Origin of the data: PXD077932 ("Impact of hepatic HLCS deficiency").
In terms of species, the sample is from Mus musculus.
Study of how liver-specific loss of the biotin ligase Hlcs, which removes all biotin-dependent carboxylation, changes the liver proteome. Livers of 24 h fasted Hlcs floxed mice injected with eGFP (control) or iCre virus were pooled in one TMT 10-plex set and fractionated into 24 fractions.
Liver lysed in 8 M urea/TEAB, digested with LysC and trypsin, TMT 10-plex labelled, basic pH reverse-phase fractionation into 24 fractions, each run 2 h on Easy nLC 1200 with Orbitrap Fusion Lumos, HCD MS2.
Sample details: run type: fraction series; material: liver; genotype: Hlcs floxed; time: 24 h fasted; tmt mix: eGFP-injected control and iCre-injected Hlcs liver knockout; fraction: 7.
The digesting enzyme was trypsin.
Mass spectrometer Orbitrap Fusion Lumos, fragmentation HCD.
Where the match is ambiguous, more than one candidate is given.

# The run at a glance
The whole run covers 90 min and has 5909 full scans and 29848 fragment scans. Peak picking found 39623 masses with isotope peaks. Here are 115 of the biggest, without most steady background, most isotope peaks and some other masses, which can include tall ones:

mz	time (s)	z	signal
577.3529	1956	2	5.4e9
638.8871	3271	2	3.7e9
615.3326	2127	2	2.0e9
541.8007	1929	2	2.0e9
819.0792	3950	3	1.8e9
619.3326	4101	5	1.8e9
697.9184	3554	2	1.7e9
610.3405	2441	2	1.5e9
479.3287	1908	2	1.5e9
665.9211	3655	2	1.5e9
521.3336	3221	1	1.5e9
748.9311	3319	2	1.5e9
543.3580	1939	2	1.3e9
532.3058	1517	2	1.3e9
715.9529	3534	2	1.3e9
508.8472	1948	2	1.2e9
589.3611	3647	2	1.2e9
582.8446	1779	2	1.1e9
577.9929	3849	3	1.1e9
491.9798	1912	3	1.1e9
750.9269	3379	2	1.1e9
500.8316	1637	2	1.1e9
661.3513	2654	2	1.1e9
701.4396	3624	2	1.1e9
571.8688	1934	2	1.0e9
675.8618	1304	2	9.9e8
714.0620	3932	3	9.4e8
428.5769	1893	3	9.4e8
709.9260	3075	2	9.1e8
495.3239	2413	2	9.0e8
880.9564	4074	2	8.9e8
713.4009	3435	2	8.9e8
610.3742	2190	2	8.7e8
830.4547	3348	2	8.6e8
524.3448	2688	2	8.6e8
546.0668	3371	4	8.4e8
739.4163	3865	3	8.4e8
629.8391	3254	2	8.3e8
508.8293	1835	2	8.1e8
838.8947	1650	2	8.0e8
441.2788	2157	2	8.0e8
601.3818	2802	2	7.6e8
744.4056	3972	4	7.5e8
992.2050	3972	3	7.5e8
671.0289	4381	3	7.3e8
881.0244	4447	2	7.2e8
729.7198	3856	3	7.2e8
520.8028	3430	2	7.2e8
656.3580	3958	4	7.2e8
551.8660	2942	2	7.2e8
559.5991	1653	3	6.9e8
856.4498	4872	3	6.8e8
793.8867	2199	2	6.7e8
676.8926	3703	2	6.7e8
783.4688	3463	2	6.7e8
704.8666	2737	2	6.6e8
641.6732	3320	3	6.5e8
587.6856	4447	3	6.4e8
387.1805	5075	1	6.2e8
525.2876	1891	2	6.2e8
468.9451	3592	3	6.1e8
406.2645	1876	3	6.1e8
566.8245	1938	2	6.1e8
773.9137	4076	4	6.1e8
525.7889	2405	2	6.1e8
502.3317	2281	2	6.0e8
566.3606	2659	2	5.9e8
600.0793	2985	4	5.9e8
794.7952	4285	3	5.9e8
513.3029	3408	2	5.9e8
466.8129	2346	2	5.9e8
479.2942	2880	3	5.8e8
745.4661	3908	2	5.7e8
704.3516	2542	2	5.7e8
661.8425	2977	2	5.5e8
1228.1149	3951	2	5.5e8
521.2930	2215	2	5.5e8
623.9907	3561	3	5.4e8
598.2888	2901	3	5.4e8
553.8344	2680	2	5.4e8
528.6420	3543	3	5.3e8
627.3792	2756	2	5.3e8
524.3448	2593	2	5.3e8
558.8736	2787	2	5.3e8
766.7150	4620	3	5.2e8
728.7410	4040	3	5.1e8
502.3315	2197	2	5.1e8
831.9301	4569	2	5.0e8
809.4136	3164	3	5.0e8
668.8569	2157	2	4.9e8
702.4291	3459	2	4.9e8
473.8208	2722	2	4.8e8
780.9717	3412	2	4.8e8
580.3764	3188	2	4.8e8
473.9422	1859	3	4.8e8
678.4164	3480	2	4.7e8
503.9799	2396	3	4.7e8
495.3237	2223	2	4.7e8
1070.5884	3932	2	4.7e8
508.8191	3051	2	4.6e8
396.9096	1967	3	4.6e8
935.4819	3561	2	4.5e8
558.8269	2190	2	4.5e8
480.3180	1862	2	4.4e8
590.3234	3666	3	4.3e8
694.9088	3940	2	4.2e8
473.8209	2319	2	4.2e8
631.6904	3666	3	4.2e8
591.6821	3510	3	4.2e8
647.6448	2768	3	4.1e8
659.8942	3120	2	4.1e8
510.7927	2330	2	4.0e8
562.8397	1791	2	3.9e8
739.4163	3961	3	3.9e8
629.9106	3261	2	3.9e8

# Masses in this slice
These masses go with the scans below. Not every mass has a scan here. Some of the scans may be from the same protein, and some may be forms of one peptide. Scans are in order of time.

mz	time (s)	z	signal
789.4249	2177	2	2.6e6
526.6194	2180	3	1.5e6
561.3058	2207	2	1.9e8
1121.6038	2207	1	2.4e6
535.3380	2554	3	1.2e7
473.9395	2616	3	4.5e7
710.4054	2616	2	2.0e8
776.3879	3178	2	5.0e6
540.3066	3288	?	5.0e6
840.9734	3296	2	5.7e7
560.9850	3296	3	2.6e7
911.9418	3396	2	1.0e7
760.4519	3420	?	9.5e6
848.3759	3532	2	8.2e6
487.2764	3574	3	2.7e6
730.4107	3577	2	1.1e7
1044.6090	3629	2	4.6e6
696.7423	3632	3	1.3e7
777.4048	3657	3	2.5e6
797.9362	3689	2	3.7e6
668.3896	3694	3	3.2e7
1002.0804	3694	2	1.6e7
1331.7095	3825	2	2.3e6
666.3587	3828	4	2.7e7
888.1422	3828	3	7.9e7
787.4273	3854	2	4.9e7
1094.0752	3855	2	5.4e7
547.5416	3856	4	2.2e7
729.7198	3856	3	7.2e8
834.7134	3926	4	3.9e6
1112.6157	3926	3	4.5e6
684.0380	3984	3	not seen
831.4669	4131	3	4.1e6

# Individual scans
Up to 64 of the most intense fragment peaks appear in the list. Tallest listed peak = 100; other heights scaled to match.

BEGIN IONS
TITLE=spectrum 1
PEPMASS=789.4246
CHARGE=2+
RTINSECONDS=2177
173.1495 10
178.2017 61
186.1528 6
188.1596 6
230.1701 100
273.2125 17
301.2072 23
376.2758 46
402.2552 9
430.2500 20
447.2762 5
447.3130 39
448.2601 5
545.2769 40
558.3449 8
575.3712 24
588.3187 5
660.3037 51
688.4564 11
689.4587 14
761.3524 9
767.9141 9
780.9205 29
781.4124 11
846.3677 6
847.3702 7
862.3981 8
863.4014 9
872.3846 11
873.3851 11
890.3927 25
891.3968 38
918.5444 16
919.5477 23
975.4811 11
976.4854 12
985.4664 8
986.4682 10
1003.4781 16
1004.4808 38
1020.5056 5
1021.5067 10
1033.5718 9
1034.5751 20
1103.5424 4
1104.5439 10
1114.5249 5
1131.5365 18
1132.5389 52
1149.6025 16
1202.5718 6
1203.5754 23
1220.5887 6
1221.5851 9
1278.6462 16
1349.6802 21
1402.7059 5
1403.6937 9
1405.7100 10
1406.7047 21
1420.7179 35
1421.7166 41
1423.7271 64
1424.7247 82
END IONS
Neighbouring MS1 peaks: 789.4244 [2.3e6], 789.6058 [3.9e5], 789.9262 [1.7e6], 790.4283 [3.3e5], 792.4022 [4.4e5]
Peak annotations: 376.2758 (y1), 447.3130 (y2), 575.3712 (y3), 688.4564 (y4), 918.5444 (y6), 1033.5718 (y7), 301.2072 (b1), 430.2500 (b2), 545.2769 (b3), 660.3037 (b4), 890.3927 (b6), 1003.4781 (b7), 1131.5365 (b8), 1202.5718 (b9), 558.3449 (y3-NH3), 872.3846 (b6-H2O), 985.4664 (b7-H2O), 273.2125 (a1), 402.2552 (a2), 862.3981 (a6), 975.4811 (a7), 1103.5424 (a8), 230.1701 (cleaved tag), 863.4014 (a6+i), 873.3851 (b6-H2O+i), 976.4854 (a7+i)
Assignment: [TMT6plex]-AEDDETLQAK[TMT6plex]
Certainty: 99%

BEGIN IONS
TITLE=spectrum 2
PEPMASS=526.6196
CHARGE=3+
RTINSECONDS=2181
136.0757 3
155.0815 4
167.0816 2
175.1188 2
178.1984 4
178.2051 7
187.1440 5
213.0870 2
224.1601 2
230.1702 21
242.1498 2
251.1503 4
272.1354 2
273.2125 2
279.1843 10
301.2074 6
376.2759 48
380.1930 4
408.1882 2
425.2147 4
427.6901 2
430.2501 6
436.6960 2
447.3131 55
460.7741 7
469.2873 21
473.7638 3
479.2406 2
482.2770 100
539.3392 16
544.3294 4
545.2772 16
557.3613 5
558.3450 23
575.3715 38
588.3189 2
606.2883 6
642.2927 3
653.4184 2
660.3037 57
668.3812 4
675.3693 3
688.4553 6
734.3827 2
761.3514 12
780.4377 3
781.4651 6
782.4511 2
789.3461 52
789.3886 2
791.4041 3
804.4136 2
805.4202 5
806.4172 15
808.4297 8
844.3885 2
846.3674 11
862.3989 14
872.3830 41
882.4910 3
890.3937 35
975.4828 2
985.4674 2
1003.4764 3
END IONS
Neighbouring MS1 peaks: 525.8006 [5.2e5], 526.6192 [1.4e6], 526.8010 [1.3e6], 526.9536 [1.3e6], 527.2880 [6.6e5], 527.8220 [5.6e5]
Same neutral mass as scan 1, at another charge and at about the same time. The peaks in common include scan 1's b3, b4, b6, b7, y1, y2, y3 and y4.
Peak annotations: 376.2759 (y1), 447.3131 (y2), 224.1601 (y2²⁺), 575.3715 (y3), 688.4553 (y4), 301.2074 (b1), 430.2501 (b2), 545.2772 (b3), 660.3037 (b4), 789.3461 (b5), 890.3937 (b6), 1003.4764 (b7), 557.3613 (y3-H2O), 558.3450 (y3-NH3), 642.2927 (b4-H2O), 872.3830 (b6-H2O), 985.4674 (b7-H2O), 273.2125 (a1), 761.3514 (a5), 862.3989 (a6), 975.4828 (a7), 242.1498 (internal-LQ), 230.1702 (cleaved tag)
Assignment: [TMT6plex]-AEDDETLQAK[TMT6plex]
Certainty: 99%

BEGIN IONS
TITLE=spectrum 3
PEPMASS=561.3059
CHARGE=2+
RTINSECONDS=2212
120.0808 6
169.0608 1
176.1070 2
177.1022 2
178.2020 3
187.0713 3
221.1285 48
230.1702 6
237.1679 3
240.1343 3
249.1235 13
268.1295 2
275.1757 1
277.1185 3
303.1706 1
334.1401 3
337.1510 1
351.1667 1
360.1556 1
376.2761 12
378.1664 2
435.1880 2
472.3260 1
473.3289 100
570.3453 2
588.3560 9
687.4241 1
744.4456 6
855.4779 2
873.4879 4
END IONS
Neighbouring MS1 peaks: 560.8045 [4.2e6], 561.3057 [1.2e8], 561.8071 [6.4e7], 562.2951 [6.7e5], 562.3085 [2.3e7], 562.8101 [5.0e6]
Peak annotations: 376.2761 (y1), 473.3289 (y2), 588.3560 (y3), 687.4241 (y4), 744.4456 (y5), 873.4879 (y6), 249.1235 (b2), 378.1664 (b3), 435.1880 (b4), 570.3453 (y3-H2O), 855.4779 (y6-H2O), 360.1556 (b3-H2O), 221.1285 (a2), 169.0608 (internal-EG-H2O), 187.0713 (internal-EG), 277.1185 (internal-FE), 334.1401 (internal-FEG), 120.0808 (imm. F), 230.1702 (cleaved tag)
Assignment: TFEGVDPK[TMT6plex]
Certainty: 99%

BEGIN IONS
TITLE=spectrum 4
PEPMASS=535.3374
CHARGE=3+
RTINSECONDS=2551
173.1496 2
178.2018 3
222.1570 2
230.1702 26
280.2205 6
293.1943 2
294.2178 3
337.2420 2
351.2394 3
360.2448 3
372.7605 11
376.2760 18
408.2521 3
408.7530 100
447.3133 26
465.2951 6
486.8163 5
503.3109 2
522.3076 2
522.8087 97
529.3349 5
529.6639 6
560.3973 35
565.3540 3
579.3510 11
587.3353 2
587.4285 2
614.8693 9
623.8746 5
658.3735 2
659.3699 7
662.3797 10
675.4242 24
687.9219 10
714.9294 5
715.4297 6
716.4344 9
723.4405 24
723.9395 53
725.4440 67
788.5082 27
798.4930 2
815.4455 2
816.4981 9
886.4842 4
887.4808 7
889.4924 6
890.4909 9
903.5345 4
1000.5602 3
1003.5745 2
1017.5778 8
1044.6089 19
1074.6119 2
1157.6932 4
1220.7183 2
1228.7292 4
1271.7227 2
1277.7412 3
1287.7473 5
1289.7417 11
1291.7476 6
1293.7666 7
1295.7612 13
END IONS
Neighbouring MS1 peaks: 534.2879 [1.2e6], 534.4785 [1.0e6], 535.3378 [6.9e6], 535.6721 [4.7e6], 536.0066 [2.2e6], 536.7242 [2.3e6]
Peak annotations: 376.2760 (y1), 447.3133 (y2), 560.3973 (y3), 675.4242 (y4), 788.5082 (y5), 903.5345 (y6), 1017.5778 (y7), 587.4285 (b1), 294.2178 (b1²⁺), 351.2394 (b2²⁺), 816.4981 (b3), 408.7530 (b3²⁺), 465.2951 (b4²⁺), 1044.6089 (b5), 522.8087 (b5²⁺), 1157.6932 (b6), 579.3510 (b6²⁺), 1228.7292 (b7), 614.8693 (b7²⁺), 1000.5602 (y7-NH3), 798.4930 (b3-H2O), 529.3349 (parent-H2O³⁺), 529.6639 (parent-NH3³⁺), 230.1702 (cleaved tag)
Assignment: [TMT6plex]-K[TMT6plex]NDIDIAK[TMT6plex]
Certainty: 65%
Other candidates: [TMT6plex]-K[TMT6plex]NDIDLAK[TMT6plex] [30%]
I/L variants: identical fragment masses.

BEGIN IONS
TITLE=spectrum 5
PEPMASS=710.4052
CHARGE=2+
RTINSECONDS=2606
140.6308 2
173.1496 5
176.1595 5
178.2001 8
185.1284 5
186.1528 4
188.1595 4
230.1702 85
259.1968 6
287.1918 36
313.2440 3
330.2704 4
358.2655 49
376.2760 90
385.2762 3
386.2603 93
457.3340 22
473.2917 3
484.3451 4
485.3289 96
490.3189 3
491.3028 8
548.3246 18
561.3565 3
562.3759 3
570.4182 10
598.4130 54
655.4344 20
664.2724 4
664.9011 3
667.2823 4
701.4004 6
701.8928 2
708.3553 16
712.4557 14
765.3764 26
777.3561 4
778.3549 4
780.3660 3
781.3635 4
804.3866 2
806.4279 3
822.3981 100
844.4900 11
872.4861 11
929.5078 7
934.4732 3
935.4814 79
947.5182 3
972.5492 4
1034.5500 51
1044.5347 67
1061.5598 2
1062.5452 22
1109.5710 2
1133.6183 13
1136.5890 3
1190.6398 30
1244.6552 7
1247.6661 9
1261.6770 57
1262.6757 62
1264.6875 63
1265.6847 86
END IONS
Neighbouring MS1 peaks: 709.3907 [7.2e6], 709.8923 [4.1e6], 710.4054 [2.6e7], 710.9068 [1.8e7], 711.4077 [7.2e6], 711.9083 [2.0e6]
Peak annotations: 376.2760 (y1), 491.3028 (y2), 548.3246 (y3), 708.3553 (y4), 765.3764 (y5), 822.3981 (y6), 935.4814 (y7), 1034.5500 (y8), 1133.6183 (y9), 287.1918 (b1), 386.2603 (b2), 485.3289 (b3), 598.4130 (b4), 655.4344 (b5), 712.4557 (b6), 872.4861 (b7), 929.5078 (b8), 1044.5347 (b9), 473.2917 (y2-H2O), 804.3866 (y6-H2O), 259.1968 (a1), 358.2655 (a2), 457.3340 (a3), 570.4182 (a4), 844.4900 (a7), 701.4004 (parent-H2O²⁺), 701.8928 (parent-NH3²⁺), 230.1702 (cleaved tag)
Assignment: [TMT6plex]-GVVLGGC[Carbamidomethyl]GDK[TMT6plex]
Certainty: 99%

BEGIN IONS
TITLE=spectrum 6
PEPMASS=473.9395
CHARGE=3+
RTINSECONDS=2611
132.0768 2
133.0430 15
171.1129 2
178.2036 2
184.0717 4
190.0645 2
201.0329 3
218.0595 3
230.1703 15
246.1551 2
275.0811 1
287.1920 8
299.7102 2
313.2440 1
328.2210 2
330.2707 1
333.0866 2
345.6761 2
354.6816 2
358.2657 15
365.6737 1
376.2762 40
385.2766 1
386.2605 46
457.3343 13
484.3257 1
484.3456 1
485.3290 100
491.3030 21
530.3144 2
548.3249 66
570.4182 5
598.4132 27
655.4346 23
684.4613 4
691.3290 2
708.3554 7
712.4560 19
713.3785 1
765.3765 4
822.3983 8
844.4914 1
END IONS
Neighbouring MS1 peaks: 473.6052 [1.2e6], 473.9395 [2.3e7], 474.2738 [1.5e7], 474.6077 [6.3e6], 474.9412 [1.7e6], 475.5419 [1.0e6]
Same neutral mass as scan 5, in a different charge state and at about the same time. The peaks in common include scan 5's b5, b6, y1, y2, y3, y4, y5 and y6.
Peak annotations: 376.2762 (y1), 491.3030 (y2), 246.1551 (y2²⁺), 548.3249 (y3), 708.3554 (y4), 354.6816 (y4²⁺), 765.3765 (y5), 822.3983 (y6), 287.1920 (b1), 386.2605 (b2), 485.3290 (b3), 598.4132 (b4), 655.4346 (b5), 712.4560 (b6), 530.3144 (y3-H2O), 691.3290 (y4-NH3), 345.6761 (y4-H2O²⁺), 358.2657 (a2), 457.3343 (a3), 570.4182 (a4), 684.4613 (a6), 171.1129 (internal-LG), 190.0645 (internal-GC[Carbamidomethyl]-CO), 218.0595 (internal-GC[Carbamidomethyl]), 275.0811 (internal-GGC[Carbamidomethyl]), 333.0866 (internal-C[Carbamidomethyl]GD), 133.0430 (imm. C(cam)), 230.1703 (cleaved tag)
Assignment: [TMT6plex]-GVVLGGC[Carbamidomethyl]GDK[TMT6plex]
Certainty: 99%

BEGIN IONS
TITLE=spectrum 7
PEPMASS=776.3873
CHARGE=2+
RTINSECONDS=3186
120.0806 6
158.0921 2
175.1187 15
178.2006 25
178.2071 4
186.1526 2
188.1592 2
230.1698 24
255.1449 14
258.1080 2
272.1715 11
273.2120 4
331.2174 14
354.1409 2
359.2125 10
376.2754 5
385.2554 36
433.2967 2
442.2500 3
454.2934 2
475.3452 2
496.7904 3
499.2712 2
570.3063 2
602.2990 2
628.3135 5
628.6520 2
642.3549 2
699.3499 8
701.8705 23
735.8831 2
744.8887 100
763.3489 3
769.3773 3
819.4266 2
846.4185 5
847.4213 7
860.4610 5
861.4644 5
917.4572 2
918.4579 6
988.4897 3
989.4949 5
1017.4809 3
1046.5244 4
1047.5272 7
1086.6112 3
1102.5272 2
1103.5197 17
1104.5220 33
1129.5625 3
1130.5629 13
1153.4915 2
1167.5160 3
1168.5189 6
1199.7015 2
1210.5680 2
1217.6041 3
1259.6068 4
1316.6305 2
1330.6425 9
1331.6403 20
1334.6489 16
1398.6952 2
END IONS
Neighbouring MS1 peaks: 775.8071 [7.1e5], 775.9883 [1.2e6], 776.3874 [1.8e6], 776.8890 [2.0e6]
Peak annotations: 175.1187 (y1), 272.1715 (y2), 385.2554 (y3), 642.3549 (y6), 860.4610 (y8), 989.4949 (y9), 1046.5244 (y10), 359.2125 (b1), 763.3489 (b5), 1167.5160 (b9), 158.0921 (y1-NH3), 255.1449 (y2-NH3), 1129.5625 (y11-CH4SO), 442.2500 (b2-CH4SO), 499.2712 (b3-CH4SO), 628.3135 (b4-CH4SO), 699.3499 (b5-CH4SO), 846.4185 (b6-CH4SO), 917.4572 (b7-CH4SO), 988.4897 (b8-CH4SO), 1103.5197 (b9-CH4SO), 331.2174 (a1), 258.1080 (internal-GEA), 120.0806 (imm. F), 230.1698 (cleaved tag), 861.4644 (y8+i)
Assignment: [TMT6plex]-EM[Oxidation]GEAFAADIPR
Certainty: 99%

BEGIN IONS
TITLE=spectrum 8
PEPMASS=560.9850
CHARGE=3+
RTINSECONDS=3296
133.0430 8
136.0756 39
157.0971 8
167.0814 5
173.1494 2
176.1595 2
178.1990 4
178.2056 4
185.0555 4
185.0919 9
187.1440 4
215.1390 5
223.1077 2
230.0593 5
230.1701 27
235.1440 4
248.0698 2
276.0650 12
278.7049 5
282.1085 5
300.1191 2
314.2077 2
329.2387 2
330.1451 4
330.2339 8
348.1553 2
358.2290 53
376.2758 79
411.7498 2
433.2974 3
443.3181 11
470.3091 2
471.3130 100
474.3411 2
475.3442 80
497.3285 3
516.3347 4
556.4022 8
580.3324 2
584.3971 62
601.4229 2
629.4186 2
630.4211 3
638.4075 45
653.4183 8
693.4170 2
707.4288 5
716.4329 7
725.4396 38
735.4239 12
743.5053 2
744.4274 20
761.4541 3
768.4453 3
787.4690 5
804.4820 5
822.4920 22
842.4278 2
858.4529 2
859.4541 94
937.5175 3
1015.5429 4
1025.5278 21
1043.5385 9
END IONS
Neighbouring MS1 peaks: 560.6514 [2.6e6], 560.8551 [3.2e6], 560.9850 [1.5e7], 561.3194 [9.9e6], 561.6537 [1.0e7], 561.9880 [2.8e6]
Peak annotations: 376.2758 (y1), 475.3442 (y2), 638.4075 (y3), 725.4396 (y4), 822.4920 (y5), 411.7498 (y5²⁺), 937.5175 (y6), 358.2290 (b1), 471.3130 (b2), 584.3971 (b3), 744.4274 (b4), 859.4541 (b5), 1043.5385 (b7), 707.4288 (y4-H2O), 804.4820 (y5-H2O), 842.4278 (b5-NH3), 1025.5278 (b7-H2O), 330.2339 (a1), 443.3181 (a2), 556.4022 (a3), 716.4329 (a4), 1015.5429 (a7), 157.0971 (internal-PS-CO), 167.0814 (internal-PS-H2O), 185.0919 (internal-PS), 248.0698 (internal-C[Carbamidomethyl]D-CO), 276.0650 (internal-C[Carbamidomethyl]D), 282.1085 (internal-DPS-H2O), 300.1191 (internal-DPS), 330.1451 (internal-PSY-H2O), 348.1553 (internal-PSY), 133.0430 (imm. C(cam)), 136.0756 (imm. Y), 230.1701 (cleaved tag)
Assignment: [TMT6plex]-QLIC[Carbamidomethyl]DPSYVK[TMT6plex]
Certainty: 99%

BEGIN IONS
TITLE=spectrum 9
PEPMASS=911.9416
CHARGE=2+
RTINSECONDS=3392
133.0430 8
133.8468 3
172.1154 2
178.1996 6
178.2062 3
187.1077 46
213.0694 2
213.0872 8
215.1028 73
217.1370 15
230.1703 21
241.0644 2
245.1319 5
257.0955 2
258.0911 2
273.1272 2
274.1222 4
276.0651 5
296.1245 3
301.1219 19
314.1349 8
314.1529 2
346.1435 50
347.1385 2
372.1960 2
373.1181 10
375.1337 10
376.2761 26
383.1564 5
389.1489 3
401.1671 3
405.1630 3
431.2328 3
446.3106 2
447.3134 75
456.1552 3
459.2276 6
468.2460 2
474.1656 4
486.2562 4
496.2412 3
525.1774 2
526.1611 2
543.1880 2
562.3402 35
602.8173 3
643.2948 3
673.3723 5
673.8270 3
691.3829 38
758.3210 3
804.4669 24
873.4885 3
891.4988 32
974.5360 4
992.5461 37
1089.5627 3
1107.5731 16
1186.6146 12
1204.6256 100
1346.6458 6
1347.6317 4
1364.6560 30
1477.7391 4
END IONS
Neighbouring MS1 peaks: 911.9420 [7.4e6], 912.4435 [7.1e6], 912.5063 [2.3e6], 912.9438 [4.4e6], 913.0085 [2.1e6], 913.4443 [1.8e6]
Peak annotations: 376.2761 (y1), 447.3134 (y2), 562.3402 (y3), 691.3829 (y4), 804.4669 (y5), 891.4988 (y6), 992.5461 (y7), 1107.5731 (y8), 1204.6256 (y9), 602.8173 (y9²⁺), 1364.6560 (y10), 1477.7391 (y11), 215.1028 (b2), 346.1435 (b3), 459.2276 (b4), 673.3723 (y4-H2O), 873.4885 (y6-H2O), 974.5360 (y7-H2O), 1089.5627 (y8-H2O), 1186.6146 (y9-H2O), 1346.6458 (y10-H2O), 1347.6317 (y10-NH3), 673.8270 (y10-H2O²⁺), 187.1077 (a2), 431.2328 (a4), 213.0872 (internal-PD), 217.1370 (internal-MI-CO), 245.1319 (internal-MI), 258.0911 (internal-C[Carbamidomethyl]P), 274.1222 (internal-IC[Carbamidomethyl]), 296.1245 (internal-PDT-H2O), 314.1349 (internal-PDT), 373.1181 (internal-C[Carbamidomethyl]PD), 401.1671 (internal-PDTS), 405.1630 (internal-MIC[Carbamidomethyl]), 474.1656 (internal-C[Carbamidomethyl]PDT), 643.2948 (internal-PDTSLE), 133.0430 (imm. C(cam)), 230.1703 (cleaved tag)
Assignment: DVMIC[Carbamidomethyl]PDTSLEDAK[TMT6plex]
Certainty: 99%

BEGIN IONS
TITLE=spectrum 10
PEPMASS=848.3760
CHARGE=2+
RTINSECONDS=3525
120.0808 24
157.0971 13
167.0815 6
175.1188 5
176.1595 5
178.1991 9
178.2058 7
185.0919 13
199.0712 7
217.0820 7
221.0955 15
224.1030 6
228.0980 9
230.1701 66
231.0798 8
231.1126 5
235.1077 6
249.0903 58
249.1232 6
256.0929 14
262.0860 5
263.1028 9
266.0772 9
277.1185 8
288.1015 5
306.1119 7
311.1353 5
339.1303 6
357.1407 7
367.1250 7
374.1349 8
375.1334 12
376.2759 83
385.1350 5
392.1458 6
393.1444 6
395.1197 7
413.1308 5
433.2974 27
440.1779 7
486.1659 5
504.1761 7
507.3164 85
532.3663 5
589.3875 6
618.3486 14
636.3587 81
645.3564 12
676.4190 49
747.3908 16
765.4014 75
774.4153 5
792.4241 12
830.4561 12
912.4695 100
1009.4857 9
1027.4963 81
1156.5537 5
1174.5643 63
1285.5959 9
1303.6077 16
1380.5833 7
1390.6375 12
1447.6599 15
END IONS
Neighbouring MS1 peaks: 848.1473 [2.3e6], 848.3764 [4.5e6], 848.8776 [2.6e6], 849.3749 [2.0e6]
Peak annotations: 376.2759 (y1), 507.3164 (y2), 636.3587 (y3), 765.4014 (y4), 912.4695 (y5), 1027.4963 (y6), 1174.5643 (y7), 1303.6077 (y8), 1390.6375 (y9), 1447.6599 (y10), 249.0903 (b2), 306.1119 (b3), 393.1444 (b4), 618.3486 (y3-H2O), 747.3908 (y4-H2O), 1009.4857 (y6-H2O), 1156.5537 (y7-H2O), 1285.5959 (y8-H2O), 185.0919 (b2-CH4SO), 231.0798 (b2-H2O), 288.1015 (b3-H2O), 375.1334 (b4-H2O), 504.1761 (b5-H2O), 221.0955 (a2), 199.0712 (internal-SE-H2O), 217.0820 (internal-SE), 235.1077 (internal-FD-CO), 249.1232 (internal-EF-CO), 263.1028 (internal-FD), 277.1185 (internal-EF), 374.1349 (internal-EFD-H2O), 392.1458 (internal-EFD), 120.0808 (imm. F), 230.1701 (cleaved tag)
Assignment: M[Oxidation]TGSEFDFEEMK[TMT6plex]
Certainty: 99%

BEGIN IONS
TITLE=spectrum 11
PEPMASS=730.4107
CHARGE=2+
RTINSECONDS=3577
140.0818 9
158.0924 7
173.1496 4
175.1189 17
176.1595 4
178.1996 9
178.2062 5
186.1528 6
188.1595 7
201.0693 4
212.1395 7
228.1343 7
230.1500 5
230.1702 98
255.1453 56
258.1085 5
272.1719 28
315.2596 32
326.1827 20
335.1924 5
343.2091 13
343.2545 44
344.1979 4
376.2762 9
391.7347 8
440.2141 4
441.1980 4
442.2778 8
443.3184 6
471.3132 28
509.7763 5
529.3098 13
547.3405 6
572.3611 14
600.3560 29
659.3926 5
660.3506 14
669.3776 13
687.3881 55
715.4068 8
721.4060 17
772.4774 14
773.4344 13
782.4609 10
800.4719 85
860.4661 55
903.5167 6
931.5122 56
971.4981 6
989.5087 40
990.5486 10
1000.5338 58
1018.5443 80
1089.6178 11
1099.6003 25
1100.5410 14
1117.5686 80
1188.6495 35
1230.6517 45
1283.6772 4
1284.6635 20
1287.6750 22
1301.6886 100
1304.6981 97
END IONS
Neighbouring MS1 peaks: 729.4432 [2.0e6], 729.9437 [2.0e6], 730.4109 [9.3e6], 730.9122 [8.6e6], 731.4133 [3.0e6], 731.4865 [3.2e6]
Peak annotations: 175.1189 (y1), 272.1719 (y2), 343.2091 (y3), 442.2778 (y4), 529.3098 (y5), 660.3506 (y6), 773.4344 (y7), 860.4661 (y8), 989.5087 (y9), 1117.5686 (y10), 343.2545 (b1), 471.3132 (b2), 600.3560 (b3), 687.3881 (b4), 800.4719 (b5), 931.5122 (b6), 1018.5443 (b7), 1188.6495 (b9), 158.0924 (y1-NH3), 255.1453 (y2-NH3), 326.1827 (y3-NH3), 971.4981 (y9-H2O), 1100.5410 (y10-NH3), 669.3776 (b4-H2O), 782.4609 (b5-H2O), 1000.5338 (b7-H2O), 1099.6003 (b8-H2O), 315.2596 (a1), 443.3184 (a2), 572.3611 (a3), 659.3926 (a4), 772.4774 (a5), 903.5167 (a6), 990.5486 (a7), 721.4060 (parent-H2O²⁺), 258.1085 (internal-QE), 230.1702 (cleaved tag)
Assignment: [TMT6plex]-LQESLMSVAPR
Certainty: 99%

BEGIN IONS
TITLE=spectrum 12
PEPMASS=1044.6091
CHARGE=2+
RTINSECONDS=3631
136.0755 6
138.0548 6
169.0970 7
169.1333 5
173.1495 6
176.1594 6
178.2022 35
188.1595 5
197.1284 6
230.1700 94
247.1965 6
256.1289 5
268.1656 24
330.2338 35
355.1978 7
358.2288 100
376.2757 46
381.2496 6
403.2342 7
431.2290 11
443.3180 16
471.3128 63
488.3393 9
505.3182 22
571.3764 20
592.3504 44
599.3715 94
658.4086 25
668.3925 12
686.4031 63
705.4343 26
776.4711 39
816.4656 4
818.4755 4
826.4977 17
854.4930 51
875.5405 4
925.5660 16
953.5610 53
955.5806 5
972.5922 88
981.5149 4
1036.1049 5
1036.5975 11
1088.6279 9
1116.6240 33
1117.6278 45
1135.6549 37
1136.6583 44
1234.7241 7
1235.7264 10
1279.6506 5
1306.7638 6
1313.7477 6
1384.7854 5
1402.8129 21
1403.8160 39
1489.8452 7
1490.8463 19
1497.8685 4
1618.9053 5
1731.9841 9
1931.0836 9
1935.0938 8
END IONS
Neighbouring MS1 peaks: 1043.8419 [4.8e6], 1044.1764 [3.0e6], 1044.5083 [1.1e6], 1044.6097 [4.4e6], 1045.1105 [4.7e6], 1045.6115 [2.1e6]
Peak annotations: 376.2757 (y1), 505.3182 (y2), 592.3504 (y3), 705.4343 (y4), 776.4711 (y5), 875.5405 (y6), 972.5922 (y7), 1135.6549 (y8), 1234.7241 (y9), 1402.8129 (y11), 1489.8452 (y12), 358.2288 (b1), 471.3128 (b2), 599.3715 (b3), 686.4031 (b4), 854.4930 (b6), 953.5610 (b7), 1116.6240 (b8), 668.3925 (b4-H2O), 330.2338 (a1), 443.3180 (a2), 571.3764 (a3), 658.4086 (a4), 826.4977 (a6), 925.5660 (a7), 1088.6279 (a8), 1036.1049 (parent-NH3²⁺), 169.0970 (internal-PA), 169.1333 (internal-PV-CO), 197.1284 (internal-PV), 256.1289 (internal-SPA), 268.1656 (internal-PAV), 355.1978 (internal-SPAV), 381.2496 (internal-PVAL), 431.2290 (internal-PAVY), 136.0755 (imm. Y), 230.1700 (cleaved tag), 1036.5975 (parent-NH3²⁺+i), 1117.6278 (b8+i), 1136.6583 (y8+i), 1235.7264 (y9+i)
Assignment: [TMT6plex]-QLQSPAVYPVALSEK[TMT6plex]
Certainty: 99%

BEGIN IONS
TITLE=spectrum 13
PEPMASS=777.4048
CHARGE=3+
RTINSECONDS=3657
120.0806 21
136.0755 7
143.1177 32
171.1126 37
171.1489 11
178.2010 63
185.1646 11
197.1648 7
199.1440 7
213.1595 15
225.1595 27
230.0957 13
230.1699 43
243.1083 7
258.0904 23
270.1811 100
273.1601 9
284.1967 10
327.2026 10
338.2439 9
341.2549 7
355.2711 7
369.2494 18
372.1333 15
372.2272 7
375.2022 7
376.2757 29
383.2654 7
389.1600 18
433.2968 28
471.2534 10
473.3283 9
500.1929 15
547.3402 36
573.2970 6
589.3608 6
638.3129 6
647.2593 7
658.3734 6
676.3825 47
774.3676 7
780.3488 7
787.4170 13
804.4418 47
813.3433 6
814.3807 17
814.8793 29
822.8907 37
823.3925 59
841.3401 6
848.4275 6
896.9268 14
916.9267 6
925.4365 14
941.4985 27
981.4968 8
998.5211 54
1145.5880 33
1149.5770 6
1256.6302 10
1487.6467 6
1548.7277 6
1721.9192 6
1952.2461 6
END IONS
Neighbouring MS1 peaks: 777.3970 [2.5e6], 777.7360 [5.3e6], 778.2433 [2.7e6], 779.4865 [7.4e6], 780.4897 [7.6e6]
Peak annotations: 376.2757 (y1), 433.2968 (y2), 547.3402 (y3), 676.3825 (y4), 804.4418 (y5), 941.4985 (y6), 471.2534 (y6²⁺), 998.5211 (y7), 1145.5880 (y8), 573.2970 (y8²⁺), 774.3676 (y11²⁺), 822.8907 (y12²⁺), 171.1126 (b2), 270.1811 (b3), 369.2494 (b4), 658.3734 (y4-H2O), 787.4170 (y5-NH3), 1256.6302 (y9-NH3), 814.3807 (y12-NH3²⁺), 143.1177 (a2), 341.2549 (a4), 171.1489 (internal-VV-CO), 185.1646 (internal-LV-CO), 199.1440 (internal-VV), 213.1595 (internal-LV), 230.0957 (internal-PC[Carbamidomethyl]-CO), 243.1083 (internal-NQ), 258.0904 (internal-PC[Carbamidomethyl]), 372.1333 (internal-PC[Carbamidomethyl]N), 500.1929 (internal-PC[Carbamidomethyl]NQ), 647.2593 (internal-PC[Carbamidomethyl]NQF), 120.0806 (imm. F), 230.1699 (cleaved tag), 814.8793 (y12-NH3²⁺+i), 823.3925 (y12²⁺+i)
Assignment: GLVVLGFPC[Carbamidomethyl]NQFGHQENGK[TMT6plex]
Certainty: 99%

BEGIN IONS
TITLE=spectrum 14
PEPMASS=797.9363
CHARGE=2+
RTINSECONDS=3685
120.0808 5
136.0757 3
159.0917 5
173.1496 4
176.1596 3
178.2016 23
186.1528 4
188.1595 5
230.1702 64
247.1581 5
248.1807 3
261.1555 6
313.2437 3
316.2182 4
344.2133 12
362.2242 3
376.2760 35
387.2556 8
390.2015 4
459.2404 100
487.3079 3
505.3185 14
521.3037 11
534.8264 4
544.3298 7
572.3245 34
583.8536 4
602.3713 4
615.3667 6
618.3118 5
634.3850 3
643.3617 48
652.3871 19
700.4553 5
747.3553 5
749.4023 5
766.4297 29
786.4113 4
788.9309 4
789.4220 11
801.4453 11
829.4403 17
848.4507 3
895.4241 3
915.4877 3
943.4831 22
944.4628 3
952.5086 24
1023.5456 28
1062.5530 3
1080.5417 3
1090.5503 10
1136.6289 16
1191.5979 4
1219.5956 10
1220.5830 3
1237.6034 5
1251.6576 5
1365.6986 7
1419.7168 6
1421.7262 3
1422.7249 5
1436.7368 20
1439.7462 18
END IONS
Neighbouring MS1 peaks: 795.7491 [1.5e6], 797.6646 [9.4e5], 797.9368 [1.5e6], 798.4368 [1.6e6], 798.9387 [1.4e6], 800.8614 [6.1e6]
Peak annotations: 376.2760 (y1), 505.3185 (y2), 652.3871 (y3), 766.4297 (y4), 952.5086 (y5), 1023.5456 (y6), 1136.6289 (y7), 1251.6576 (y8), 344.2133 (b1), 459.2404 (b2), 572.3245 (b3), 643.3617 (b4), 829.4403 (b5), 943.4831 (b6), 1090.5503 (b7), 1219.5956 (b8), 487.3079 (y2-H2O), 749.4023 (y4-NH3), 316.2182 (a1), 544.3298 (a3), 615.3667 (a4), 801.4453 (a5), 915.4877 (a6), 1062.5530 (a7), 1191.5979 (a8), 788.9309 (parent-H2O²⁺), 789.4220 (parent-NH3²⁺), 120.0808 (imm. F), 159.0917 (imm. W), 230.1702 (cleaved tag)
Assignment: [TMT6plex]-NDIAWNFEK[TMT6plex]
Certainty: 99%

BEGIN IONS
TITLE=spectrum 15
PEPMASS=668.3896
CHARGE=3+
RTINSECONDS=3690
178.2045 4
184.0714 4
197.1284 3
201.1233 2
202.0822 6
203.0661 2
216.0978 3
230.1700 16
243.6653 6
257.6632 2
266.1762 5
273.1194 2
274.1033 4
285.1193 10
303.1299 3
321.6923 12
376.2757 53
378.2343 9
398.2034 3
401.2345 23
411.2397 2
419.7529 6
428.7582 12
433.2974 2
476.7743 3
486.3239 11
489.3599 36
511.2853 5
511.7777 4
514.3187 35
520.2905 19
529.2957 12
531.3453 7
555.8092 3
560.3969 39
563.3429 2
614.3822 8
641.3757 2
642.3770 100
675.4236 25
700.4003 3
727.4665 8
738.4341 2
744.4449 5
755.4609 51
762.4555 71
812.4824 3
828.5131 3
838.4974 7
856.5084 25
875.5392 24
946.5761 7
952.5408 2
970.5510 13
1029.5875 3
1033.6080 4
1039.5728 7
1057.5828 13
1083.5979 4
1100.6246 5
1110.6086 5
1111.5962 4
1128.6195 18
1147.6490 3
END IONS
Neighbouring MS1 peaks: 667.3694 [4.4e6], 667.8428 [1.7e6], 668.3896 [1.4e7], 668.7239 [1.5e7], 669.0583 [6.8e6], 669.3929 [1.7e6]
Peak annotations: 376.2757 (y1), 489.3599 (y2), 560.3969 (y3), 675.4236 (y4), 762.4555 (y5), 875.5392 (y6), 946.5761 (y7), 1033.6080 (y8), 1147.6490 (y9), 401.2345 (b2), 514.3187 (b3), 642.3770 (b4), 755.4609 (b5), 856.5084 (b6), 970.5510 (b7), 1057.5828 (b8), 1128.6195 (b9), 744.4449 (y5-H2O), 738.4341 (b5-NH3), 838.4974 (b6-H2O), 952.5408 (b7-H2O), 1039.5728 (b8-H2O), 1110.6086 (b9-H2O), 1111.5962 (b9-NH3), 486.3239 (a3), 614.3822 (a4), 727.4665 (a5), 828.5131 (a6), 1029.5875 (a8), 1100.6246 (a9), 184.0714 (internal-NS-H2O), 201.1233 (internal-IS), 202.0822 (internal-NS), 203.0661 (internal-SD), 216.0978 (internal-TN), 273.1194 (internal-NSA), 274.1033 (internal-SDA), 285.1193 (internal-TNS-H2O), 303.1299 (internal-TNS), 230.1700 (cleaved tag)
Assignment: [TMT6plex]-GNIQLTNSAISDALK[TMT6plex]
Certainty: 99%

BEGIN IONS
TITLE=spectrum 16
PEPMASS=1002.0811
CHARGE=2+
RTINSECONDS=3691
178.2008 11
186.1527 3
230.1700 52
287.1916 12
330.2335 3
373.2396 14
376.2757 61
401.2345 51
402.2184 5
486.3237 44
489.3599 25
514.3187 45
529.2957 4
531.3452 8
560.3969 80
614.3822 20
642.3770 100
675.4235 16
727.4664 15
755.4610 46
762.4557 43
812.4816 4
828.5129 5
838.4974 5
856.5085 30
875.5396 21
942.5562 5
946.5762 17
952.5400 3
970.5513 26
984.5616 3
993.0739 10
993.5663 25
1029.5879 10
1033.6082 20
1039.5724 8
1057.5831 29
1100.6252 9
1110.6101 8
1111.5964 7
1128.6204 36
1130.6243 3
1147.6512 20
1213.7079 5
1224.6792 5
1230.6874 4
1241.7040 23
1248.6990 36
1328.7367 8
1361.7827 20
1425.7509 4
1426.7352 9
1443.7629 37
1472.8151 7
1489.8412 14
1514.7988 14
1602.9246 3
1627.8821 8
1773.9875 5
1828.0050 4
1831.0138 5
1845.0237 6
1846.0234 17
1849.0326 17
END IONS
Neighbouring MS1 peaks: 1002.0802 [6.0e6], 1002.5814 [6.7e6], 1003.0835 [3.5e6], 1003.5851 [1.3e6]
The same neutral mass as scan 15, at another charge and at about the same time. Shared peaks include that scan's y2, y3, y4, y5, y6, y7, y8 and y9.
Peak annotations: 376.2757 (y1), 489.3599 (y2), 560.3969 (y3), 675.4235 (y4), 762.4557 (y5), 875.5396 (y6), 946.5762 (y7), 1033.6082 (y8), 1147.6512 (y9), 1248.6990 (y10), 1361.7827 (y11), 1489.8412 (y12), 1602.9246 (y13), 287.1916 (b1), 401.2345 (b2), 514.3187 (b3), 642.3770 (b4), 755.4610 (b5), 856.5085 (b6), 970.5513 (b7), 1057.5831 (b8), 1128.6204 (b9), 1241.7040 (b10), 1328.7367 (b11), 1443.7629 (b12), 1514.7988 (b13), 1627.8821 (b14), 1130.6243 (y9-NH3), 1230.6874 (y10-H2O), 1472.8151 (y12-NH3), 838.4974 (b6-H2O), 952.5400 (b7-H2O), 1039.5724 (b8-H2O), 1110.6101 (b9-H2O), 1111.5964 (b9-NH3), 1224.6792 (b10-NH3), 1425.7509 (b12-H2O), 1426.7352 (b12-NH3), 373.2396 (a2), 486.3237 (a3), 614.3822 (a4), 727.4664 (a5), 828.5129 (a6), 942.5562 (a7), 1029.5879 (a8), 1100.6252 (a9), 1213.7079 (a10), 993.0739 (parent-H2O²⁺), 993.5663 (parent-NH3²⁺), 230.1700 (cleaved tag)
Assignment: [TMT6plex]-GNIQLTNSAISDALK[TMT6plex]
Certainty: 99%

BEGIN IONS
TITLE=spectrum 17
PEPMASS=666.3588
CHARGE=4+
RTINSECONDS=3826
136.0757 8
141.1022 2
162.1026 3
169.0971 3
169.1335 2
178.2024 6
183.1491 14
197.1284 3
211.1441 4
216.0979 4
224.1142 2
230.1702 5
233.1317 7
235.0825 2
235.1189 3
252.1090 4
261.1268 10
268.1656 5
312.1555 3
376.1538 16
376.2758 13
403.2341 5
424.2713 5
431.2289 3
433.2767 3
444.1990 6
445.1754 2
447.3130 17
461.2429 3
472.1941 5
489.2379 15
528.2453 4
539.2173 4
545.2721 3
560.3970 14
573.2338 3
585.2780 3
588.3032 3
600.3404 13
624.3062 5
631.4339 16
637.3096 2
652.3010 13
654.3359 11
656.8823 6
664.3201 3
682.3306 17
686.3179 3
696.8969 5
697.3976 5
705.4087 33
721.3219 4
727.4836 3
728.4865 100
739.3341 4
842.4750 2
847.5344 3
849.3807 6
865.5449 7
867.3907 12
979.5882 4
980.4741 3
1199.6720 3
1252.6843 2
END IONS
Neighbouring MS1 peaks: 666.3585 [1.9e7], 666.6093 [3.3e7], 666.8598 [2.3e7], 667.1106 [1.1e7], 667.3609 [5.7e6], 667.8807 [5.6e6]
Peak annotations: 376.2758 (y1), 447.3130 (y2), 560.3970 (y3), 631.4339 (y4), 728.4865 (y5), 865.5449 (y6), 433.2767 (y6²⁺), 979.5882 (y7), 1199.6720 (y9), 600.3404 (y9²⁺), 656.8823 (y10²⁺), 705.4087 (y11²⁺), 261.1268 (b2), 376.1538 (b3), 489.2379 (b4), 652.3010 (b5), 739.3341 (b6), 867.3907 (b7), 980.4741 (b8), 696.8969 (y11-NH3²⁺), 197.1284 (b2-CH4SO), 312.1555 (b3-CH4SO), 588.3032 (b5-CH4SO), 721.3219 (b6-H2O), 849.3807 (b7-H2O), 233.1317 (a2), 461.2429 (a4), 624.3062 (a5), 141.1022 (internal-PA-CO), 169.0971 (internal-PA), 183.1491 (internal-PI-CO), 211.1441 (internal-PI), 216.0979 (internal-SQ), 224.1142 (internal-NH-CO), 235.1189 (internal-HP), 252.1090 (internal-NH), 268.1656 (internal-PIG), 431.2289 (internal-PIGY), 472.1941 (internal-GYNH), 545.2721 (internal-PIGYN), 682.3306 (internal-PIGYNH), 136.0757 (imm. Y), 230.1702 (cleaved tag), 697.3976 (y11-NH3²⁺+i)
Assignment: M[Oxidation]LDLYSQISSVPIGYNHPALAK[TMT6plex]
Certainty: 99%

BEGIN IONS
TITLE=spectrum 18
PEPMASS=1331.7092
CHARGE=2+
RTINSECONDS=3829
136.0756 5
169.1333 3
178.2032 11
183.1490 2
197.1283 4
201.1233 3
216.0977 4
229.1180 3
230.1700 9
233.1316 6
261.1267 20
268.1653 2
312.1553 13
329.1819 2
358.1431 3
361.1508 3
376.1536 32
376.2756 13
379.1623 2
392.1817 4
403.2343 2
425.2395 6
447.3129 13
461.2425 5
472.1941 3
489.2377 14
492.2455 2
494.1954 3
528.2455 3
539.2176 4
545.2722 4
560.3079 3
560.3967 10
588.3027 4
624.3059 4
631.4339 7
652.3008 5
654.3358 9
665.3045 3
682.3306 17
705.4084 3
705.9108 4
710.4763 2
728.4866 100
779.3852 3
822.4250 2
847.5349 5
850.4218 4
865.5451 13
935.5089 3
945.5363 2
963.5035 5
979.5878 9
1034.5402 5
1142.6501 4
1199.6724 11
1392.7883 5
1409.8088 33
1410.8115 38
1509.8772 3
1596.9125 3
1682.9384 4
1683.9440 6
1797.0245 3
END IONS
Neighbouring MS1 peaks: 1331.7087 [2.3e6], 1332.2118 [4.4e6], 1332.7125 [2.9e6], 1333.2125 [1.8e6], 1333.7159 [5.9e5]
Same neutral mass as scan 17, at another charge and at about the same time. The peaks in common include scan 17's y2, y3, y4, y5, y6, y7, y9 and y11²⁺.
Peak annotations: 376.2756 (y1), 447.3129 (y2), 560.3967 (y3), 631.4339 (y4), 728.4866 (y5), 865.5451 (y6), 979.5878 (y7), 1142.6501 (y8), 1199.6724 (y9), 1409.8088 (y11), 705.4084 (y11²⁺), 1682.9384 (y14), 261.1267 (b2), 376.1536 (b3), 489.2377 (b4), 652.3008 (b5), 1392.7883 (y11-NH3), 197.1283 (b2-CH4SO), 312.1553 (b3-CH4SO), 358.1431 (b3-H2O), 425.2395 (b4-CH4SO), 588.3027 (b5-CH4SO), 233.1316 (a2), 461.2425 (a4), 624.3059 (a5), 201.1233 (internal-IS), 216.0977 (internal-SQ), 229.1180 (internal-LD), 268.1653 (internal-PIG), 329.1819 (internal-SQI), 361.1508 (internal-YSQ-H2O), 379.1623 (internal-YSQ), 392.1817 (internal-DLY), 472.1941 (internal-GYNH), 492.2455 (internal-LYSQ), 545.2722 (internal-PIGYN), 682.3306 (internal-PIGYNH), 136.0756 (imm. Y), 230.1700 (cleaved tag), 705.9108 (y11²⁺+i), 1410.8115 (y11+i), 1683.9440 (y14+i)
Assignment: M[Oxidation]LDLYSQISSVPIGYNHPALAK[TMT6plex]
Certainty: 99%

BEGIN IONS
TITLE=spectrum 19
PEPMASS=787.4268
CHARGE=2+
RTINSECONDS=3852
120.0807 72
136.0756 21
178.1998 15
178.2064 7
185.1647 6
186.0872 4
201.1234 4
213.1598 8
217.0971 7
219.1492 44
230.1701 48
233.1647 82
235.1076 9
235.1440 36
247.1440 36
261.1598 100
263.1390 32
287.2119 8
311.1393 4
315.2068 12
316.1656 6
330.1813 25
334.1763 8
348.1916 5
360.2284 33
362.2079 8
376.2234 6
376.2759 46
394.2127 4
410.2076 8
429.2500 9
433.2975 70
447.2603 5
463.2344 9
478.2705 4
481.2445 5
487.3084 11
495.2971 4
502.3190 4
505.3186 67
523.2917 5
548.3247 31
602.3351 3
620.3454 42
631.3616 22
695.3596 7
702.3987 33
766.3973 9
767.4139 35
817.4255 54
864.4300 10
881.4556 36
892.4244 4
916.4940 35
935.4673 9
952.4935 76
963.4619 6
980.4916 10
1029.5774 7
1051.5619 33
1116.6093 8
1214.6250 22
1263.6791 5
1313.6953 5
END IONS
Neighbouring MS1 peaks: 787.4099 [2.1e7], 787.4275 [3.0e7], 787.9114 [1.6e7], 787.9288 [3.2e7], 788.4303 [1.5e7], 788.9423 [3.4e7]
Peak annotations: 376.2759 (y1), 505.3186 (y2), 620.3454 (y3), 767.4139 (y4), 881.4556 (y5), 952.4935 (y6), 1051.5619 (y7), 1214.6250 (y8), 1313.6953 (y9), 261.1598 (b2), 360.2284 (b3), 523.2917 (b4), 487.3084 (y2-H2O), 602.3351 (y3-H2O), 864.4300 (y5-NH3), 935.4673 (y6-NH3), 233.1647 (a2), 495.2971 (a4), 185.1647 (internal-LV-CO), 186.0872 (internal-AN), 213.1598 (internal-LV), 235.1440 (internal-VY-CO), 263.1390 (internal-VY), 334.1763 (internal-YVA), 362.2079 (internal-VYV), 376.2234 (internal-LVY), 120.0807 (imm. F), 136.0756 (imm. Y), 230.1701 (cleaved tag)
Assignment: FLVYVANFDEK[TMT6plex]
Certainty: 99%

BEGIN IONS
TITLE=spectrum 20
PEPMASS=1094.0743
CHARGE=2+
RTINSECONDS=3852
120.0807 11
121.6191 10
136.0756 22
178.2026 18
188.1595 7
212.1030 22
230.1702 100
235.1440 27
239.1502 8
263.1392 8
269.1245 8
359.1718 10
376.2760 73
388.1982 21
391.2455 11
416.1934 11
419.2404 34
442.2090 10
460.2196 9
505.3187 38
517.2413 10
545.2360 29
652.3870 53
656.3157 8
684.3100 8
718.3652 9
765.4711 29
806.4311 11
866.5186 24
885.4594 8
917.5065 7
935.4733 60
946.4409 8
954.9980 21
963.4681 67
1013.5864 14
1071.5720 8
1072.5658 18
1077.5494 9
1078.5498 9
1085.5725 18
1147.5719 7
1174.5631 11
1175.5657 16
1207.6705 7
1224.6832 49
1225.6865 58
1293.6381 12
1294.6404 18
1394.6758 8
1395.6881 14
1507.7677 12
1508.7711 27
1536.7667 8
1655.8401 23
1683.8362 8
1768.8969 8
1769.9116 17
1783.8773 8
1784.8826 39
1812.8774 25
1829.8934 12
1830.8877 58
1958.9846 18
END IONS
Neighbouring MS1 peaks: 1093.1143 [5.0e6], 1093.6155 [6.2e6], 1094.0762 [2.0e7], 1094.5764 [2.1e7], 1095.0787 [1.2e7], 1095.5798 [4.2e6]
Peak annotations: 376.2760 (y1), 505.3187 (y2), 652.3870 (y3), 765.4711 (y4), 866.5186 (y5), 1013.5864 (y6), 1224.6832 (y8), 1768.8969 (y14), 263.1392 (b2), 419.2404 (b3), 963.4681 (b9), 1174.5631 (b11), 946.4409 (b9-NH3), 235.1440 (a2), 391.2455 (a3), 935.4733 (a9), 1085.5725 (parent-NH3²⁺), 212.1030 (internal-PGG), 269.1245 (internal-PGGG), 359.1718 (internal-PNF), 416.1934 (internal-PGGGF), 460.2196 (internal-PNFT), 545.2360 (internal-PGGGFE), 120.0807 (imm. F), 136.0756 (imm. Y), 230.1702 (cleaved tag), 1175.5657 (b11+i), 1225.6865 (y8+i), 1769.9116 (y14+i)
Assignment: YVRPGGGFEPNFTLFEK[TMT6plex]
Certainty: 99%

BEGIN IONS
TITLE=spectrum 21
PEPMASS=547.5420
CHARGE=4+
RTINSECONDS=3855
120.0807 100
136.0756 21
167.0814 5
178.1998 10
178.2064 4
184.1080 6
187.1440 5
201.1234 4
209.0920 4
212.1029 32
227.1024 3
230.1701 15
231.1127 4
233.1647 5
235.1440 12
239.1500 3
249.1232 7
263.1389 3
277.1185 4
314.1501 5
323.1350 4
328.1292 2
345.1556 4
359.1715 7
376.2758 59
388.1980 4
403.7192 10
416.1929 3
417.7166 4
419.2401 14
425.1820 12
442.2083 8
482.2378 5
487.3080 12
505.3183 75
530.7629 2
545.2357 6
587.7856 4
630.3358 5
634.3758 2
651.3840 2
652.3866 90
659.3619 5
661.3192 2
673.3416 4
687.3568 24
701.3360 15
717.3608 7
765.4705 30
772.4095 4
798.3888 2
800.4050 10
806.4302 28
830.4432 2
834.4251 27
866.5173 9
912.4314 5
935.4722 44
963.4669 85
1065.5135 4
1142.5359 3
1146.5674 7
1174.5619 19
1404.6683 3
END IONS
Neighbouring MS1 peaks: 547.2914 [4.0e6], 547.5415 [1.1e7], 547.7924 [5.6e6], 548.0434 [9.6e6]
The same neutral mass as scan 20, at another charge and at about the same time. The peaks in common include that scan's b3, b9, b11, y1, y2, y3, y4 and y5.
Peak annotations: 376.2758 (y1), 505.3183 (y2), 652.3866 (y3), 765.4705 (y4), 866.5173 (y5), 263.1389 (b2), 419.2401 (b3), 630.3358 (b6), 687.3568 (b7), 834.4251 (b8), 417.7166 (b8²⁺), 963.4669 (b9), 482.2378 (b9²⁺), 530.7629 (b10²⁺), 1174.5619 (b11), 587.7856 (b11²⁺), 661.3192 (b12²⁺), 487.3080 (y2-H2O), 634.3758 (y3-H2O), 1404.6683 (b13-H2O), 235.1440 (a2), 659.3619 (a7), 806.4302 (a8), 935.4722 (a9), 1146.5674 (a11), 184.1080 (internal-PN-CO), 209.0920 (internal-EP-H2O), 212.1029 (internal-PN), 227.1024 (internal-EP), 231.1127 (internal-FT-H2O), 249.1232 (internal-FT), 277.1185 (internal-FE), 359.1715 (internal-PNF), 416.1929 (internal-PGGGF), 545.2357 (internal-PGGGFE), 120.0807 (imm. F), 136.0756 (imm. Y), 230.1701 (cleaved tag)
Assignment: YVRPGGGFEPNFTLFEK[TMT6plex]
Certainty: 99%

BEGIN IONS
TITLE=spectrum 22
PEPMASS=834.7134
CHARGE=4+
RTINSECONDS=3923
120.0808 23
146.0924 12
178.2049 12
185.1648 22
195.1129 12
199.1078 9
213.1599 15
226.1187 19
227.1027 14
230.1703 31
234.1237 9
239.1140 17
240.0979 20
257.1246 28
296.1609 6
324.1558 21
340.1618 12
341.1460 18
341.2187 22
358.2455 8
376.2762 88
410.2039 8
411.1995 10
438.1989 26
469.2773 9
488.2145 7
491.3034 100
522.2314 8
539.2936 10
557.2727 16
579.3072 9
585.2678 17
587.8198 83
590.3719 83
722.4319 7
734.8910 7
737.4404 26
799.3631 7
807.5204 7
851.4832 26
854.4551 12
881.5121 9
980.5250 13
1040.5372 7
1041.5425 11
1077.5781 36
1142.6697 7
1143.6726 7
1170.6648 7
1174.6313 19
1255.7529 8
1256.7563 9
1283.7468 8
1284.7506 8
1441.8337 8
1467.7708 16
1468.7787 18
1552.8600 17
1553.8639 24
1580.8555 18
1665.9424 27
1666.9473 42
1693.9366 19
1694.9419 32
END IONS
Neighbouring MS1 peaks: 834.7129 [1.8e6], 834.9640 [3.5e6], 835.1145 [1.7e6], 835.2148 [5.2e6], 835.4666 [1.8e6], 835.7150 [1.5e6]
Peak annotations: 376.2762 (y1), 491.3034 (y2), 590.3719 (y3), 737.4404 (y4), 851.4832 (y5), 980.5250 (y6), 1077.5781 (y7), 539.2936 (y7²⁺), 1174.6313 (y8), 587.8198 (y8²⁺), 213.1599 (b2), 341.2187 (b3), 469.2773 (b4), 579.3072 (y8-NH3²⁺), 185.1648 (a2), 195.1129 (internal-PP), 199.1078 (internal-PE-CO), 226.1187 (internal-QP), 227.1027 (internal-PE), 257.1246 (internal-QQ), 324.1558 (internal-PPE), 340.1618 (internal-PQN), 341.1460 (internal-PEN), 411.1995 (internal-PQNA), 438.1989 (internal-PPEN), 488.2145 (internal-PENF), 585.2678 (internal-PPENF), 120.0808 (imm. F), 230.1703 (cleaved tag)
Assignment: LVQQPQNASTFINRPALGILPPENFVDK[TMT6plex]
Certainty: 90%

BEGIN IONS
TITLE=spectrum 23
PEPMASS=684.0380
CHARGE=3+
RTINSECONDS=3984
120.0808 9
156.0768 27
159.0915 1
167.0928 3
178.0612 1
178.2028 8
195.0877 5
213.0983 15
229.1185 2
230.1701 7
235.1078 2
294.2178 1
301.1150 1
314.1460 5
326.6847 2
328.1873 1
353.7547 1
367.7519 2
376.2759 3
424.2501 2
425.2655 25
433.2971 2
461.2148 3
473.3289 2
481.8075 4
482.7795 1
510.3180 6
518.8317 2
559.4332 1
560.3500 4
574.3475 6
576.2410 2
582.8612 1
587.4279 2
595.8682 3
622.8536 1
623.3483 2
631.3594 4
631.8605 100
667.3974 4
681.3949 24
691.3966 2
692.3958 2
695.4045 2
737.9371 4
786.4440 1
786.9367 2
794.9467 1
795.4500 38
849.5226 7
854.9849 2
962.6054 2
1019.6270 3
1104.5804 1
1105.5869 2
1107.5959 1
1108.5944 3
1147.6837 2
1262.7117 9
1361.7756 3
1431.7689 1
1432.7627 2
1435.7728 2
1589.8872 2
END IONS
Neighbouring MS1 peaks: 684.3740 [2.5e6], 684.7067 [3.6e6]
Peak annotations: 156.0768 (y1), 213.0983 (y2), 314.1460 (y3), 461.2148 (y4), 576.2410 (y5), 587.4279 (b1), 294.2178 (b1²⁺), 367.7519 (b2²⁺), 849.5226 (b3), 425.2655 (b3²⁺), 962.6054 (b4), 481.8075 (b4²⁺), 1019.6270 (b5), 510.3180 (b5²⁺), 1147.6837 (b6), 574.3475 (b6²⁺), 1262.7117 (b7), 631.8605 (b7²⁺), 1361.7756 (b8), 681.3949 (b8²⁺), 737.9371 (b9²⁺), 1589.8872 (b10), 795.4500 (b10²⁺), 195.0877 (y2-H2O), 622.8536 (b7-H2O²⁺), 623.3483 (b7-NH3²⁺), 786.4440 (b10-H2O²⁺), 786.9367 (b10-NH3²⁺), 559.4332 (a1), 229.1185 (internal-DL), 301.1150 (internal-GQD), 328.1873 (internal-DVI), 120.0808 (imm. F), 230.1701 (cleaved tag)
Assignment: [TMT6plex]-K[TMT6plex]FDLGQDVIDFTGH
Certainty: 99%

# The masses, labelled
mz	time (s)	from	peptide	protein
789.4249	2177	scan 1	[TMT6plex]-AEDDETLQAK[TMT6plex]	Tcof1
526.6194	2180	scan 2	[TMT6plex]-AEDDETLQAK[TMT6plex]	Tcof1
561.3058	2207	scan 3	TFEGVDPK[TMT6plex]	Gdi2
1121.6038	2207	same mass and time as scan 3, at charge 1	TFEGVDPK[TMT6plex]	Gdi2
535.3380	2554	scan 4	[TMT6plex]-K[TMT6plex]NDIDIAK[TMT6plex] (I or L uncertain)	Iigp1
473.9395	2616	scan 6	[TMT6plex]-GVVLGGC[Carbamidomethyl]GDK[TMT6plex]	Abat
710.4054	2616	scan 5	[TMT6plex]-GVVLGGC[Carbamidomethyl]GDK[TMT6plex]	Abat
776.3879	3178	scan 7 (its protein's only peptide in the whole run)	[TMT6plex]-EM[Oxidation]GEAFAADIPR	Ap2a1 (rests on one peptide)
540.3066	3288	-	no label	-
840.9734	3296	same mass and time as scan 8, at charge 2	[TMT6plex]-QLIC[Carbamidomethyl]DPSYVK[TMT6plex]	Gdi2
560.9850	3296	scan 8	[TMT6plex]-QLIC[Carbamidomethyl]DPSYVK[TMT6plex]	Gdi2
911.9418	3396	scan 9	DVMIC[Carbamidomethyl]PDTSLEDAK[TMT6plex]	Park7
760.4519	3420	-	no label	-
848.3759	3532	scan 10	M[Oxidation]TGSEFDFEEMK[TMT6plex]	Gdi2
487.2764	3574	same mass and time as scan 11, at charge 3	[TMT6plex]-LQESLMSVAPR	Abat
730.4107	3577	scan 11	[TMT6plex]-LQESLMSVAPR	Abat
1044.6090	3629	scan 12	[TMT6plex]-QLQSPAVYPVALSEK[TMT6plex]	Naprt
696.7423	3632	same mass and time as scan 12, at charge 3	[TMT6plex]-QLQSPAVYPVALSEK[TMT6plex]	Naprt
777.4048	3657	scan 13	GLVVLGFPC[Carbamidomethyl]NQFGHQENGK[TMT6plex]	Gpx1
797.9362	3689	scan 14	[TMT6plex]-NDIAWNFEK[TMT6plex]	Gpx1
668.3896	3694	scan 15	[TMT6plex]-GNIQLTNSAISDALK[TMT6plex]	Iigp1
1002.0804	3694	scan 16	[TMT6plex]-GNIQLTNSAISDALK[TMT6plex]	Iigp1
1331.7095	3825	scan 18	M[Oxidation]LDLYSQISSVPIGYNHPALAK[TMT6plex]	Abat
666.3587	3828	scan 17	M[Oxidation]LDLYSQISSVPIGYNHPALAK[TMT6plex]	Abat
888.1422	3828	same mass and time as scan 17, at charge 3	M[Oxidation]LDLYSQISSVPIGYNHPALAK[TMT6plex]	Abat
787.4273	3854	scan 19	FLVYVANFDEK[TMT6plex]	Gdi2
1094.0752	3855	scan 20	YVRPGGGFEPNFTLFEK[TMT6plex]	Gpx1
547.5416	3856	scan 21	YVRPGGGFEPNFTLFEK[TMT6plex]	Gpx1
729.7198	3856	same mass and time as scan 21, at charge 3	YVRPGGGFEPNFTLFEK[TMT6plex]	Gpx1
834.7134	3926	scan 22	LVQQPQNASTFINRPALGILPPENFVDK[TMT6plex]	Abat
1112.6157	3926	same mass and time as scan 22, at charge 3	LVQQPQNASTFINRPALGILPPENFVDK[TMT6plex]	Abat
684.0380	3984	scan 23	[TMT6plex]-K[TMT6plex]FDLGQDVIDFTGH	Gdi2 (or a close relative)
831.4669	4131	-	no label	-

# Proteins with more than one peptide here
- Scans 3, 8, 10, 19 and 23: 5 peptides of Rab GDP dissociation inhibitor beta (Gdi2, Q61598). These scans cover residues 143-153, 157-164, 174-187, 279-288 and 424-435 of its 445 residues. 1 of the peptides could also come from a close relative.
- Scans 4, 15 and 16: 2 peptides of Interferon-inducible GTPase 1 (Iigp1, Q9QZ85). These scans cover residues 49-63 and 162-169 of its 413 residues.
- Scans 5, 6, 11, 17, 18 and 22: 4 peptides of 4-aminobutyrate aminotransferase, mitochondrial (Abat, P61922). These scans cover residues 93-153 and 461-470 of its 500 residues.
- Scans 13, 14, 20 and 21: 3 peptides of Glutathione peroxidase 1 (Gpx1, P11352). These scans cover residues 68-86, 96-112 and 156-164 of its 201 residues.